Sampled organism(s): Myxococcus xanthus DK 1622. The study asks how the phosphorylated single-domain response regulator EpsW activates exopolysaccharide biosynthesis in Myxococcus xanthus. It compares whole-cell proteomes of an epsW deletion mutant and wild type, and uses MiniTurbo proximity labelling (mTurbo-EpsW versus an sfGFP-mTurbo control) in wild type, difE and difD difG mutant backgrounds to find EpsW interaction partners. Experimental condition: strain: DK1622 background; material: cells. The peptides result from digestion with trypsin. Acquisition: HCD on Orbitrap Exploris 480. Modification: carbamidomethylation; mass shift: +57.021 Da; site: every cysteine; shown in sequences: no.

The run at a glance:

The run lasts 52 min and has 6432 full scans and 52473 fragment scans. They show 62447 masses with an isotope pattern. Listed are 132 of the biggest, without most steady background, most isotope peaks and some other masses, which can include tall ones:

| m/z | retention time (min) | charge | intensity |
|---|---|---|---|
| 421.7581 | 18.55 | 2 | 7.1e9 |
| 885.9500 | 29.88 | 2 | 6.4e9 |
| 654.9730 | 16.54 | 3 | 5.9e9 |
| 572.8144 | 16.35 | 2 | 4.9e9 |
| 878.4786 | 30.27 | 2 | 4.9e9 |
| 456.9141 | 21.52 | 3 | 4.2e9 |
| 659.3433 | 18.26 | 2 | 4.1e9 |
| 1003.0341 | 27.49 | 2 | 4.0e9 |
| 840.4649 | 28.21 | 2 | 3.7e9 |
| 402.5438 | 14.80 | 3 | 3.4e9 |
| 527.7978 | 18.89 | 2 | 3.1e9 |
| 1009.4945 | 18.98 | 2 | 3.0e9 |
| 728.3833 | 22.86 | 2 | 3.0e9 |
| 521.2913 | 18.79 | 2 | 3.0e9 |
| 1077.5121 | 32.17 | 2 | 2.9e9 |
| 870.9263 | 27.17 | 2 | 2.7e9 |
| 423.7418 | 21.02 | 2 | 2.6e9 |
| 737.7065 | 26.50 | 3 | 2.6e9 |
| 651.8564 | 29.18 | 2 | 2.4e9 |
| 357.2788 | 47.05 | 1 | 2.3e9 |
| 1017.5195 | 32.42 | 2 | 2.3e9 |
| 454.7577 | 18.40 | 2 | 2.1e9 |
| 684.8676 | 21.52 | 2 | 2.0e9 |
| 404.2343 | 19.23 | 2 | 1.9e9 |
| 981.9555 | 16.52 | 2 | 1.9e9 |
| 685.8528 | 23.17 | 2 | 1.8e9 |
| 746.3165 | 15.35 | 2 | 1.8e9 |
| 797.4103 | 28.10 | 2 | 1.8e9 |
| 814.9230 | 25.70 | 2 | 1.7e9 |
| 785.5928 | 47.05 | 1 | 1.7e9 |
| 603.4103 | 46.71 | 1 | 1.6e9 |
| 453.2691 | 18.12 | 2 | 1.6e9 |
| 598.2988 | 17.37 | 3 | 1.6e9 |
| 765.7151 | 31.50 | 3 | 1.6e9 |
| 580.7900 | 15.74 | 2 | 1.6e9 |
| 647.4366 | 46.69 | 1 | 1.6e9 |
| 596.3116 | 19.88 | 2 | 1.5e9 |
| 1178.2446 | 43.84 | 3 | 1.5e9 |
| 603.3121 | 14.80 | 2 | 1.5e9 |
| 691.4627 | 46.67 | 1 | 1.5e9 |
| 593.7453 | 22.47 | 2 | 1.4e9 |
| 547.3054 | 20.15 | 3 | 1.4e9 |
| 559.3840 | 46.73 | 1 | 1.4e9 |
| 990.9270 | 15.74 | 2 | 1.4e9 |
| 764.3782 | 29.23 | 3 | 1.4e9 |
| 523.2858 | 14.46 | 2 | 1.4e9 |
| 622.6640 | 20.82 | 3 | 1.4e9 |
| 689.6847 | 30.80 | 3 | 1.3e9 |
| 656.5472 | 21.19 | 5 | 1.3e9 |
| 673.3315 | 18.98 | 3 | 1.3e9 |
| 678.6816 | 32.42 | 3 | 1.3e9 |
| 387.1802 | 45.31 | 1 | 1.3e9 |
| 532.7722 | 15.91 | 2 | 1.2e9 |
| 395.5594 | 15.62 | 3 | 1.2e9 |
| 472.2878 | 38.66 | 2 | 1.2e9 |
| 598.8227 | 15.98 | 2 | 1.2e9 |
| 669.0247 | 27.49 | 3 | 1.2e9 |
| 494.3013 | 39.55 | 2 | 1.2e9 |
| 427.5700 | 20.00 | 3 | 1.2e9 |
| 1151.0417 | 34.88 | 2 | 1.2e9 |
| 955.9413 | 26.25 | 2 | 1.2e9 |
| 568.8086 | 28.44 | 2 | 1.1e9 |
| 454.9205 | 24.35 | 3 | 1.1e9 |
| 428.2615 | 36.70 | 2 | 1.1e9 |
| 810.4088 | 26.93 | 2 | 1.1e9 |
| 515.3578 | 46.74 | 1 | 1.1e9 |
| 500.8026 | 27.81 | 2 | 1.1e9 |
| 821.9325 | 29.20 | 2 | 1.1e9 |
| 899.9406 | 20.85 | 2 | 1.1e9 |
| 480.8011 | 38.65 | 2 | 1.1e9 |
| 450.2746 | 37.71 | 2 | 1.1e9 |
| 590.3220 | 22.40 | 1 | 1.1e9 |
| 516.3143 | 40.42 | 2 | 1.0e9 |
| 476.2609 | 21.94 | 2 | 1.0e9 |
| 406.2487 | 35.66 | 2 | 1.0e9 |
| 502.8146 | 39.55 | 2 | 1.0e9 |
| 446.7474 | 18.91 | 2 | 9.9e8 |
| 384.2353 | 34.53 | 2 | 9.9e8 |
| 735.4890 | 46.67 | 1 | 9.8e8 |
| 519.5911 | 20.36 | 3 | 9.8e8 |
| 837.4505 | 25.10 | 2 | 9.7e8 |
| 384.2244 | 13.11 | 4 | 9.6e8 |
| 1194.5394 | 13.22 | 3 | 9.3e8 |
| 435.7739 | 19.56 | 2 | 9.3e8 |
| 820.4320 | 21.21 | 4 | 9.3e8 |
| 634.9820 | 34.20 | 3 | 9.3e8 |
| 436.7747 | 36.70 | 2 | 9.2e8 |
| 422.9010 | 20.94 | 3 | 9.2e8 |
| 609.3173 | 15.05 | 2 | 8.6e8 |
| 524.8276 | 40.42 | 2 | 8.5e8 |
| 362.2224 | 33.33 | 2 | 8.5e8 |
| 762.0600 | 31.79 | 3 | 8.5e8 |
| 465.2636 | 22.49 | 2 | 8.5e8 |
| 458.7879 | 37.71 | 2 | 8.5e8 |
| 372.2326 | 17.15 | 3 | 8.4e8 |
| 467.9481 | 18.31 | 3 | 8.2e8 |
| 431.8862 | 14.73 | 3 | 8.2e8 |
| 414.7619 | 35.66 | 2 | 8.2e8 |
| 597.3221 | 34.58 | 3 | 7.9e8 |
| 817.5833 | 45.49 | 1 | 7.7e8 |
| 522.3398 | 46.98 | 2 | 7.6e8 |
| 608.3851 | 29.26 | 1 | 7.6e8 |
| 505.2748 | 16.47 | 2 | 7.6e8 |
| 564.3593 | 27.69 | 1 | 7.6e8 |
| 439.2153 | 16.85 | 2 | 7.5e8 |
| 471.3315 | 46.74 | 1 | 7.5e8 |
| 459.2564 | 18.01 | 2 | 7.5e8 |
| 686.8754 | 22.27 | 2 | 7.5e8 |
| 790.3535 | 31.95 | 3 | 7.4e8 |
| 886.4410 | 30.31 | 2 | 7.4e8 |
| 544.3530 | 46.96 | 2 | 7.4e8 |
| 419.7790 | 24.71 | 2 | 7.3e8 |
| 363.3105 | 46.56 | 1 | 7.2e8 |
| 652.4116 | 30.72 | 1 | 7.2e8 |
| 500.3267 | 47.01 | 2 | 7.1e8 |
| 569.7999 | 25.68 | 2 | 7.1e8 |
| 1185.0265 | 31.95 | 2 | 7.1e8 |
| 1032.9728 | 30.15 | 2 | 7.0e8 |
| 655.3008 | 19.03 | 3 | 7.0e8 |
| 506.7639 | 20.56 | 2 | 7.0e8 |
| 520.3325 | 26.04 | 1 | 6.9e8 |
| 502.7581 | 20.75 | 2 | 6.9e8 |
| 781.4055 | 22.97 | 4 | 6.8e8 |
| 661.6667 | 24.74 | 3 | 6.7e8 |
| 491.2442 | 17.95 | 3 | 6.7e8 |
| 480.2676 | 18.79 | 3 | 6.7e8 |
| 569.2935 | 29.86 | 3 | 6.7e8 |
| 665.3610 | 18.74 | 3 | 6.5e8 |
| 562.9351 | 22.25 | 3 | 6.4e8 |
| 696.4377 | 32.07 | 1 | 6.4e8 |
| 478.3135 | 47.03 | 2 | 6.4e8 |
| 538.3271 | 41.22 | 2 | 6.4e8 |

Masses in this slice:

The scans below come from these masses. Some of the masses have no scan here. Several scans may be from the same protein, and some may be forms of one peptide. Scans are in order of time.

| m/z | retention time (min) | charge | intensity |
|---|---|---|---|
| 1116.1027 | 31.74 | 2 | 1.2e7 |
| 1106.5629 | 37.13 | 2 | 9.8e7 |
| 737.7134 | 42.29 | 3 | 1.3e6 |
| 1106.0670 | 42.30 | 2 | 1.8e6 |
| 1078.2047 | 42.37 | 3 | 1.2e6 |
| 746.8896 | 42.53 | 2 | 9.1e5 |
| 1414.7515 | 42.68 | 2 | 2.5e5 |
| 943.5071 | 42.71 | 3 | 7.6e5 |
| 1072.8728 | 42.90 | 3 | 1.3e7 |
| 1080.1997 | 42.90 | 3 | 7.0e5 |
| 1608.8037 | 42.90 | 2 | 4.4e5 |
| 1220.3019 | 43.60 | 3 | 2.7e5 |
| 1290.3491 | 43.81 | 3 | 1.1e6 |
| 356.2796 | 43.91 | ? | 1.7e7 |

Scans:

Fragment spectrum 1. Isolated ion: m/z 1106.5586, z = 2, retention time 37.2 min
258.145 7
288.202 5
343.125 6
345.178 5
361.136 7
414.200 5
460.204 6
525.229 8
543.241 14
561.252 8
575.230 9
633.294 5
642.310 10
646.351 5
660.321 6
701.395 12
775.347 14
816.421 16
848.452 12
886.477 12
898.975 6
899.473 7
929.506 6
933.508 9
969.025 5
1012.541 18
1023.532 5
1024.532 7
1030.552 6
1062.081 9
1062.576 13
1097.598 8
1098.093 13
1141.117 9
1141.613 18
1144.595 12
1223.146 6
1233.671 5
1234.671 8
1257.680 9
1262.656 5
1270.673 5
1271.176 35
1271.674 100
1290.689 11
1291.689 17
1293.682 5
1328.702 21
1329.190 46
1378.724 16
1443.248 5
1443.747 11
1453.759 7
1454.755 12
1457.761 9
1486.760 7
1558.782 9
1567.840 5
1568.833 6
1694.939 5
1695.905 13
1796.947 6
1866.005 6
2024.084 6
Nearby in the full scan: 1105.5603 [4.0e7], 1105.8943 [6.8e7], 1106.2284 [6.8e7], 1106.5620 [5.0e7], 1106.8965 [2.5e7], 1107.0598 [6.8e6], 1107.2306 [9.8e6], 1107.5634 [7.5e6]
Assigned peaks:
288.20: y2 +LR
701.40: y6
816.42: y7 +N[Deamidated]
929.51: y8 +L
1030.55: y9 +T
1144.60: y10 +N
1257.68: y11 +L
1457.76: y13 +EA
1796.95: y16 +PLE
898.98: y16(2+)
1012.54: y9-H2O
899.47: y16(2+) 13C
First choice: NVSDPLEEALNTLN[Deamidated]GVEQLR (0.98)

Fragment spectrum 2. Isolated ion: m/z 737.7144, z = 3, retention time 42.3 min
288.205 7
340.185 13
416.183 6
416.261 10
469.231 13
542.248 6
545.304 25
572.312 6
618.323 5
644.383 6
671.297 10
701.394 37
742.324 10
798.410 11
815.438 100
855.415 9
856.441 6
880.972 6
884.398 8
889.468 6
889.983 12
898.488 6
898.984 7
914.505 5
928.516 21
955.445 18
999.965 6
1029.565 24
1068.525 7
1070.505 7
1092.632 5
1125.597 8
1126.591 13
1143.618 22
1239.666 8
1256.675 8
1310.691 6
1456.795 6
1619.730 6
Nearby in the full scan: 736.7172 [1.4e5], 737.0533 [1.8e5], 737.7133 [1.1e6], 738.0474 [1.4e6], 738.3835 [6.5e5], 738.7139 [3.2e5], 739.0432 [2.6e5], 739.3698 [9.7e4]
Compared with scan 1, the neutral mass is about 0.98 Da lighter. The peaks in common include scan 1's y2 and y6. Shifted by that mass: scan 1's y7 to 815.44, y8 to 928.52, y9 to 1029.57, y10 to 1143.62, y11 to 1256.68.
Assigned peaks:
288.21: y2 +LR
416.26: y3 +Q
545.30: y4 +E
644.38: y5 +V
701.39: y6 +G
815.44: y7 +N
928.52: y8 +L
1029.57: y9 +T
1143.62: y10 +N
572.31: y10(2+)
1256.68: y11 +L
1456.80: y13 +EA
898.49: y16(2+) +PLE
416.18: b4
884.40: b8
955.45: b9 +A
1068.53: b10 +L
798.41: y7-NH3
1125.60: y10-H2O
1126.59: y10-NH3
1239.67: y11-NH3
1310.69: y12-NH3
889.47: y16-H2O(2+)
889.98: y16-NH3(2+)
340.19: internal PLE
469.23: internal PLEE
898.98: y16(2+) 13C
First choice: NVSDPLEEALNTLNGVEQLR (0.99)

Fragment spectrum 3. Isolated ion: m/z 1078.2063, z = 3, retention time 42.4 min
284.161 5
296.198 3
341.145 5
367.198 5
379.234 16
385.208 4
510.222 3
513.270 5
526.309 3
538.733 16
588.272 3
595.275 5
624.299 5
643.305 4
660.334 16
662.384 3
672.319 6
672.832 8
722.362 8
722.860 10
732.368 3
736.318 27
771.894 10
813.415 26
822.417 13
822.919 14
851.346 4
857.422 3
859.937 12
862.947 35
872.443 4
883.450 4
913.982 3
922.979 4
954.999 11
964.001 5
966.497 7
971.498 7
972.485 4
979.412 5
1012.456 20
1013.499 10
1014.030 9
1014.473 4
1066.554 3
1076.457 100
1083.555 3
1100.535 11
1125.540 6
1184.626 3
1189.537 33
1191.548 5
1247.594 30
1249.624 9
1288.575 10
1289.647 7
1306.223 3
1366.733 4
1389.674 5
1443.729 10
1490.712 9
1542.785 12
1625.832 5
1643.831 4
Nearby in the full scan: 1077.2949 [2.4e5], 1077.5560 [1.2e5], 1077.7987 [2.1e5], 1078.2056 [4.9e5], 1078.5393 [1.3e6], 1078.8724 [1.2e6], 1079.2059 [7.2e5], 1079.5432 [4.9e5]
Assigned peaks:
510.22: y4
736.32: y6 +PE
851.35: y7 +D
979.41: y9 +GA
1076.46: y10 +P
538.73: y10(2+)
1189.54: y11 +L
595.28: y11(2+)
1389.67: y13 +TV
1490.71: y14 +T
385.21: b4
513.27: b5 +Q
660.33: b6 +F
971.50: b9 +PDV
1100.54: b10 +E
1247.59: b11 +F
1443.73: b13 +PV
1542.79: b14 +V
1643.83: b15 +T
672.32: y6-CH4SO
1012.46: y10-CH4SO
1125.54: y11-CH4SO
367.20: b4-H2O
643.31: b6-NH3
1625.83: b15-H2O
296.20: internal PVV
341.15: internal PGAD
First choice: IGVDQFPDVEFPVVTVTTVLPGADPESM[Oxidation]EK (0.99)

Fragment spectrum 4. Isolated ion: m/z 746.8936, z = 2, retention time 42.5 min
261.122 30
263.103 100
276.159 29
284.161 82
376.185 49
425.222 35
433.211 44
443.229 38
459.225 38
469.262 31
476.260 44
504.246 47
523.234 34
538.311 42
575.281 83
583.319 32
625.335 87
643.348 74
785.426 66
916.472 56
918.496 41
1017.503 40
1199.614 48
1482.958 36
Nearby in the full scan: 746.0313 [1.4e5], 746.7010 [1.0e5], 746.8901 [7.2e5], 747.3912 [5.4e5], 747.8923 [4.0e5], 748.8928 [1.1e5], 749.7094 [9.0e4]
Assigned peaks:
276.16: y3 +LSG
918.50: y9
263.10: b2 +FD
376.19: b3 +I
433.21: b4 +G
504.25: b5 +A
575.28: b6 +A
785.43: b8 +PI
916.47: b9 +M
1017.50: b10 +T
1199.61: b12-H2O
643.35: internal PIMTLS
First choice: FDIGAAPIMTLSLSG (0.90)

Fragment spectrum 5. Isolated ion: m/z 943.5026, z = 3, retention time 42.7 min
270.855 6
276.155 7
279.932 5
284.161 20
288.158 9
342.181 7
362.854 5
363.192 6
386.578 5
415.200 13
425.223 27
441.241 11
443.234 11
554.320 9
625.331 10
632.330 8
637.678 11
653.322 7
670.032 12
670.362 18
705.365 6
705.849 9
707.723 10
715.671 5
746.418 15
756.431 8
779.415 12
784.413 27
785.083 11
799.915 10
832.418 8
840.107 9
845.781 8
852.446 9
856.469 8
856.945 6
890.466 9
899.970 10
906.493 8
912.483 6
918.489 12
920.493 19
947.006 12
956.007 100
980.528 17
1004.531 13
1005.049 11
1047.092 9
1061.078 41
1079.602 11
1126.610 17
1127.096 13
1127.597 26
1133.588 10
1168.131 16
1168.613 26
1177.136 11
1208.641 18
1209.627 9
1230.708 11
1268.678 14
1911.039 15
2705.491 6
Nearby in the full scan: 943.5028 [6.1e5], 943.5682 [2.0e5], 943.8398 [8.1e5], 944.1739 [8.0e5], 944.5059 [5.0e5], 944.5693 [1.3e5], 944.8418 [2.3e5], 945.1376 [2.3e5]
Assigned peaks:
276.16: y3 +LSG
363.19: y4 +S
918.49: y9
441.24: b4
554.32: b5 +I
784.41: b7 +ET
980.53: b9 +PV
1079.60: b10 +V
1208.64: b11 +E
799.92: b14(2+) +KFD
856.47: b15(2+) +I
920.49: b17(2+) +GA
1911.04: b18 +A
956.01: b18(2+)
1004.53: b19(2+) +P
1061.08: b20(2+) +I
1126.61: b21(2+) +M
1177.14: b22(2+) +T
947.01: b18-H2O(2+)
1168.13: b22-H2O(2+)
1168.61: b22-NH3(2+)
1268.68: b24-NH3(2+)
288.16: internal SLS
443.23: internal PIMT
First choice: LPTEIETPVVEKFDIGAAPIMTLSLSG (0.99)

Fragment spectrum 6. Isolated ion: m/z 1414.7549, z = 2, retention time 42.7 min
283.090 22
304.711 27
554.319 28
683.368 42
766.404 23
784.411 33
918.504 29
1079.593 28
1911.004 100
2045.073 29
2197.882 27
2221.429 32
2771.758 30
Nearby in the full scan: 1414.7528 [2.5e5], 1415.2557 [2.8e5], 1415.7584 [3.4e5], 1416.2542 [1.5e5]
Same neutral mass as scan 5, at another charge and at about the same time. Recurring here: that scan's b5, b7, b10, b18 and y9.
Assigned peaks:
918.50: y9
2045.07: y20
554.32: b5
683.37: b6 +E
784.41: b7 +T
1079.59: b10 +PVV
1911.00: b18
766.40: b7-H2O
First choice: LPTEIETPVVEKFDIGAAPIMTLSLSG (0.60); else anything else (0.40)

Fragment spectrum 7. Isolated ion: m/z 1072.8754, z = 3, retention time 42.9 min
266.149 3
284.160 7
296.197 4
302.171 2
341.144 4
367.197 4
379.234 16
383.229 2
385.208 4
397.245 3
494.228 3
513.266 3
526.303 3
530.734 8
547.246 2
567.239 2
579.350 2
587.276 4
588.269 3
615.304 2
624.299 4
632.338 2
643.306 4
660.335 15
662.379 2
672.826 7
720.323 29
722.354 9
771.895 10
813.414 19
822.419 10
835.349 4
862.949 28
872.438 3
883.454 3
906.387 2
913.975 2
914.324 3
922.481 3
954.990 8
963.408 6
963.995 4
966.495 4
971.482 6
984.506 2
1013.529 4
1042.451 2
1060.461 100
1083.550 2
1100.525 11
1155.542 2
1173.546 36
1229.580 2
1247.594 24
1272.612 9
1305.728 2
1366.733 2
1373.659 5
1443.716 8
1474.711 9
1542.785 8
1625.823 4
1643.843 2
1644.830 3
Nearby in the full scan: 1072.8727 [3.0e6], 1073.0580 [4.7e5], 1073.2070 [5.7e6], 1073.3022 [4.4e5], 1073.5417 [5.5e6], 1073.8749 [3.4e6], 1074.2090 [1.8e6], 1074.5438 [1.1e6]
Against scan 3, the neutral mass is about 15.99 Da lighter. The peaks in common include scan 3's b5, b6, b9, b10, b11, b13, b14 and b15. Moved by the same mass: that scan's y4 to 494.23, y6 to 720.32, y7 to 835.35, y9 to 963.41, y10 to 1060.46.
Assigned peaks:
494.23: y4
720.32: y6 +PE
835.35: y7 +D
906.39: y8 +A
963.41: y9 +G
1060.46: y10 +P
530.73: y10(2+)
1173.55: y11 +L
587.28: y11(2+)
1272.61: y12 +V
1373.66: y13 +T
1474.71: y14 +T
385.21: b4
513.27: b5 +Q
660.34: b6 +F
971.48: b9 +PDV
1100.53: b10 +E
1247.59: b11 +F
1443.72: b13 +PV
1542.79: b14 +V
1643.84: b15 +T
1042.45: y10-H2O
1155.54: y11-H2O
367.20: b4-H2O
643.31: b6-NH3
1229.58: b11-H2O
1625.82: b15-H2O
632.34: a6
284.16: internal TVT-H2O
296.20: internal PVV
302.17: internal TVT
341.14: internal PGAD
397.25: internal PVVT
567.24: internal PGADPE
588.27: internal PDVEF
First choice: IGVDQFPDVEFPVVTVTTVLPGADPESMEK (0.99)

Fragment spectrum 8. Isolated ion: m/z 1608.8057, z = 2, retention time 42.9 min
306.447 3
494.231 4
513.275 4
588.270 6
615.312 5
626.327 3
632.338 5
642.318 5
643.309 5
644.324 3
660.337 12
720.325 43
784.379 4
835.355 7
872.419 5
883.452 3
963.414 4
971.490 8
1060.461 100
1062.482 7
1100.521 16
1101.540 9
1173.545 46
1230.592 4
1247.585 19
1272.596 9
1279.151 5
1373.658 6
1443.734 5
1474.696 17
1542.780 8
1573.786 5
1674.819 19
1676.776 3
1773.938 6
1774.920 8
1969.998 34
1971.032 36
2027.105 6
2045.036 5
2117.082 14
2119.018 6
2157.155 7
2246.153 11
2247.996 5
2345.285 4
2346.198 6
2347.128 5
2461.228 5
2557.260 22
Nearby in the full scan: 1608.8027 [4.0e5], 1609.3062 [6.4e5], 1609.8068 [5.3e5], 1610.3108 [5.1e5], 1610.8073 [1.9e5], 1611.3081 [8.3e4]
Same neutral mass as scan 7, in a different charge state and at about the same time. Recurring here: scan 7's y6, y7, y9, y10, y11, y12, y13 and y14.
Assigned peaks:
494.23: y4
720.33: y6 +PE
835.36: y7 +D
963.41: y9 +GA
1060.46: y10 +P
1173.55: y11 +L
1272.60: y12 +V
1373.66: y13 +T
1474.70: y14 +T
1573.79: y15 +V
1674.82: y16 +T
1970.00: y19 +PVV
2117.08: y20 +F
2246.15: y21 +E
1230.59: y23(2+) +DV
2557.26: y24 +P
1279.15: y24(2+)
513.28: b5
660.34: b6 +F
872.42: b8 +PD
971.49: b9 +V
1100.52: b10 +E
1247.59: b11 +F
1443.73: b13 +PV
1542.78: b14 +V
2157.16: b20
642.32: b6-H2O
643.31: b6-NH3
632.34: a6
588.27: internal PDVEF
First choice: IGVDQFPDVEFPVVTVTTVLPGADPESMEK (0.99)

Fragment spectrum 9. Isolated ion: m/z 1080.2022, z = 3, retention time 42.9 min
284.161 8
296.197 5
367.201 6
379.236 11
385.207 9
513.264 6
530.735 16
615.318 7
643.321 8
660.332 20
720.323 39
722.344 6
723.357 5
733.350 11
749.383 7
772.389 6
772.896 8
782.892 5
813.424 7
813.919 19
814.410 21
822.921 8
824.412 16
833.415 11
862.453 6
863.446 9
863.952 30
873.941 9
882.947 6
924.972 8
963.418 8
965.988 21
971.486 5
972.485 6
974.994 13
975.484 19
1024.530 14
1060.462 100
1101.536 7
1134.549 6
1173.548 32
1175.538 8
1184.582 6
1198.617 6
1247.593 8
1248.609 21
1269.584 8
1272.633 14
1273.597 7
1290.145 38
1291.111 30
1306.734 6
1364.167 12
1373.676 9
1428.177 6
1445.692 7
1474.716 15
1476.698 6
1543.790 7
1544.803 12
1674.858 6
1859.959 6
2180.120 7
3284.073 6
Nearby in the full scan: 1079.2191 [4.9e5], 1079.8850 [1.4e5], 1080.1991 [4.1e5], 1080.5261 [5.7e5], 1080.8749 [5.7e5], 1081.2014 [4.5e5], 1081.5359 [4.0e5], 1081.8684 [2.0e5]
Assigned peaks:
720.32: y6
963.42: y9 +GAD
1060.46: y10 +P
530.74: y10(2+)
1173.55: y11 +L
1272.63: y12 +V
1373.68: y13 +T
1474.72: y14 +T
1674.86: y16 +TV
1134.55: y21(2+)
1290.15: y24(2+) +PDV
385.21: b4
513.26: b5 +Q
660.33: b6 +F
971.49: b9 +PDV
1269.58: b11 +E[Cation:Na]F
1476.70: y27-NH3(2+)
367.20: b4-H2O
643.32: b6-NH3
296.20: internal PVV
972.49: b9 13C
First choice: IGVDQFPDVEFPVVTVTTVLPGADPESMEK, carrying a sodium ion in place of a proton (+21.982 Da) at an undetermined site (0.40); else anything else (0.60)

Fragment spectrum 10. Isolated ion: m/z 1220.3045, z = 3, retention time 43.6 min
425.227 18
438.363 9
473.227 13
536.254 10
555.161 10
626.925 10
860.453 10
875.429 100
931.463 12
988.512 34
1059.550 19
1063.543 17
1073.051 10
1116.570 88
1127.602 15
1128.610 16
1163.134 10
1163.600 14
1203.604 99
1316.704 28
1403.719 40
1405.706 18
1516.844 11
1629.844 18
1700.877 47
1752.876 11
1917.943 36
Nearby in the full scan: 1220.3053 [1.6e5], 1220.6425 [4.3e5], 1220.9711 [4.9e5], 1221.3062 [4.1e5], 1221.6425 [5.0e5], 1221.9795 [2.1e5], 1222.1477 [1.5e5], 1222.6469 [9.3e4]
Assigned peaks:
536.25: y4
875.43: y7 +PIE
988.51: y8 +L
1059.55: y9 +A
1116.57: y10 +G
1203.60: y11 +S
1316.70: y12 +L
1403.72: y13 +S
473.23: b4
1629.84: b15
1700.88: b16 +A
1128.61: b21(2+)
1127.60: y22-NH3(2+)
1063.54: b20-NH3(2+)
1163.60: b22-NH3(2+)
First choice: TEIETPVVEKFDIGAAPIMTLSLSGALPIEEMTR (0.90)

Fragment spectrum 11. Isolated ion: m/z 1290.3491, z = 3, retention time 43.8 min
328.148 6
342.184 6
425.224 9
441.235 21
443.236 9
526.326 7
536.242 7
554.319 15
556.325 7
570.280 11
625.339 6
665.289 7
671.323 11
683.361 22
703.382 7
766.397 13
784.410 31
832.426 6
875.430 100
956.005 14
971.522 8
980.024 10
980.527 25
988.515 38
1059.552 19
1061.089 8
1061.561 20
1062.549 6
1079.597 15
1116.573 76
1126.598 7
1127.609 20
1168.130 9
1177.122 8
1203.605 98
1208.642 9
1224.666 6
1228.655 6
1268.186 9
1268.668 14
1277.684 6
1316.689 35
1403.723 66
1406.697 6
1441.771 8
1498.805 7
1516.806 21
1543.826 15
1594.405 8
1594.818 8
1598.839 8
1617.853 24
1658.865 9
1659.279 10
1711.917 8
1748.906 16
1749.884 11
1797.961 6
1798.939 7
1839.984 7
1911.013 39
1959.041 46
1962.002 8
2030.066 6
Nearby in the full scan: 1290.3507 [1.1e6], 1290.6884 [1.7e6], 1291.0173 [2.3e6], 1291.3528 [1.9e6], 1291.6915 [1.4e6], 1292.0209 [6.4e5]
Compared with scan 10, the neutral mass is about 210.13 Da heavier. The peaks in common include that scan's y7, y8, y9, y10, y11, y12 and y13. Shifted by that mass: that scan's b4 to 683.36 (b6 here), b15 to 1839.98 (b17 here), b16 to 1911.01 (b18 here).
Assigned peaks:
665.29: y5
875.43: y7 +PI
988.52: y8 +L
1059.55: y9 +A
1116.57: y10 +G
1203.61: y11 +S
1316.69: y12 +L
1403.72: y13 +S
1516.81: y14 +L
1617.85: y15 +T
1748.91: y16 +M
1959.04: y18 +PI
980.02: y18(2+)
2030.07: y19 +A
441.24: b4
554.32: b5 +I
683.36: b6 +E
784.41: b7 +T
980.53: b9 +PV
1079.60: b10 +V
1208.64: b11 +E
1598.84: b14 +KFD
1711.92: b15 +I
1839.98: b17 +GA
1911.01: b18 +A
956.01: b18(2+)
1061.09: b20(2+) +PI
1126.60: b21(2+) +M
1177.12: b22(2+) +T
1498.81: y14-H2O
766.40: b7-H2O
1224.67: b23-H2O(2+)
1268.19: b24-H2O(2+)
1268.67: b24-NH3(2+)
526.33: a5
328.15: internal PTE
342.18: internal PIM
443.24: internal PIMT
570.28: internal PTEIE
671.32: internal PTEIET
First choice: LPTEIETPVVEKFDIGAAPIMTLSLSGALPIEEMTR (0.99)

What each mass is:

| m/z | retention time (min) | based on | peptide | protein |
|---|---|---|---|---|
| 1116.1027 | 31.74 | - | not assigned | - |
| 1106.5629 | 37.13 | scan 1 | NVSDPLEEALNTLN[Deamidated]GVEQLR | RND transporter, hydrophobe/amphiphile efflux-1 (HAE1) family (Q1D847) |
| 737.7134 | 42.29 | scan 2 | NVSDPLEEALNTLNGVEQLR | RND transporter, hydrophobe/amphiphile efflux-1 (HAE1) family (Q1D847) |
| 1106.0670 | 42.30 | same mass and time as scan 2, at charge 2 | NVSDPLEEALNTLNGVEQLR | RND transporter, hydrophobe/amphiphile efflux-1 (HAE1) family (Q1D847) |
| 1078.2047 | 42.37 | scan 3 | IGVDQFPDVEFPVVTVTTVLPGADPESM[Oxidation]EK | RND transporter, hydrophobe/amphiphile efflux-1 (HAE1) family (Q1D847) |
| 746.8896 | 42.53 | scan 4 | FDIGAAPIMTLSLSG | RND transporter, hydrophobe/amphiphile efflux-1 (HAE1) family (Q1D847) |
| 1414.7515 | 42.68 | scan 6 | LPTEIETPVVEKFDIGAAPIMTLSLSG (uncertain) | RND transporter, hydrophobe/amphiphile efflux-1 (HAE1) family (Q1D847), if the peptide is right |
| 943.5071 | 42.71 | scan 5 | LPTEIETPVVEKFDIGAAPIMTLSLSG | RND transporter, hydrophobe/amphiphile efflux-1 (HAE1) family (Q1D847) |
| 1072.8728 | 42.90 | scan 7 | IGVDQFPDVEFPVVTVTTVLPGADPESMEK | RND transporter, hydrophobe/amphiphile efflux-1 (HAE1) family (Q1D847) |
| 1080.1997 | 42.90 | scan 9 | IGVDQFPDVEFPVVTVTTVLPGADPESMEK with a sodium ion in place of a proton (+21.982 Da) (unlocalised) (only a guess) | RND transporter, hydrophobe/amphiphile efflux-1 (HAE1) family (Q1D847), if the peptide is right |
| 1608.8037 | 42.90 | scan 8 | IGVDQFPDVEFPVVTVTTVLPGADPESMEK | RND transporter, hydrophobe/amphiphile efflux-1 (HAE1) family (Q1D847) |
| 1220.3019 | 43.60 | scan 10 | TEIETPVVEKFDIGAAPIMTLSLSGALPIEEMTR | RND transporter, hydrophobe/amphiphile efflux-1 (HAE1) family (Q1D847) |
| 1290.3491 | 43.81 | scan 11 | LPTEIETPVVEKFDIGAAPIMTLSLSGALPIEEMTR | RND transporter, hydrophobe/amphiphile efflux-1 (HAE1) family (Q1D847) |
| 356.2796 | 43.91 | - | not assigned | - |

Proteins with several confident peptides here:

- Scans 1, 2, 3, 4, 5, 7, 8, 10 and 11: 6 peptides of RND transporter, hydrophobe/amphiphile efflux-1 (HAE1) family (MXAN_2967, Q1D847). These scans cover residues 30-79 and 117-152 of its 1046 residues. Scans 6 and 9 may belong here too.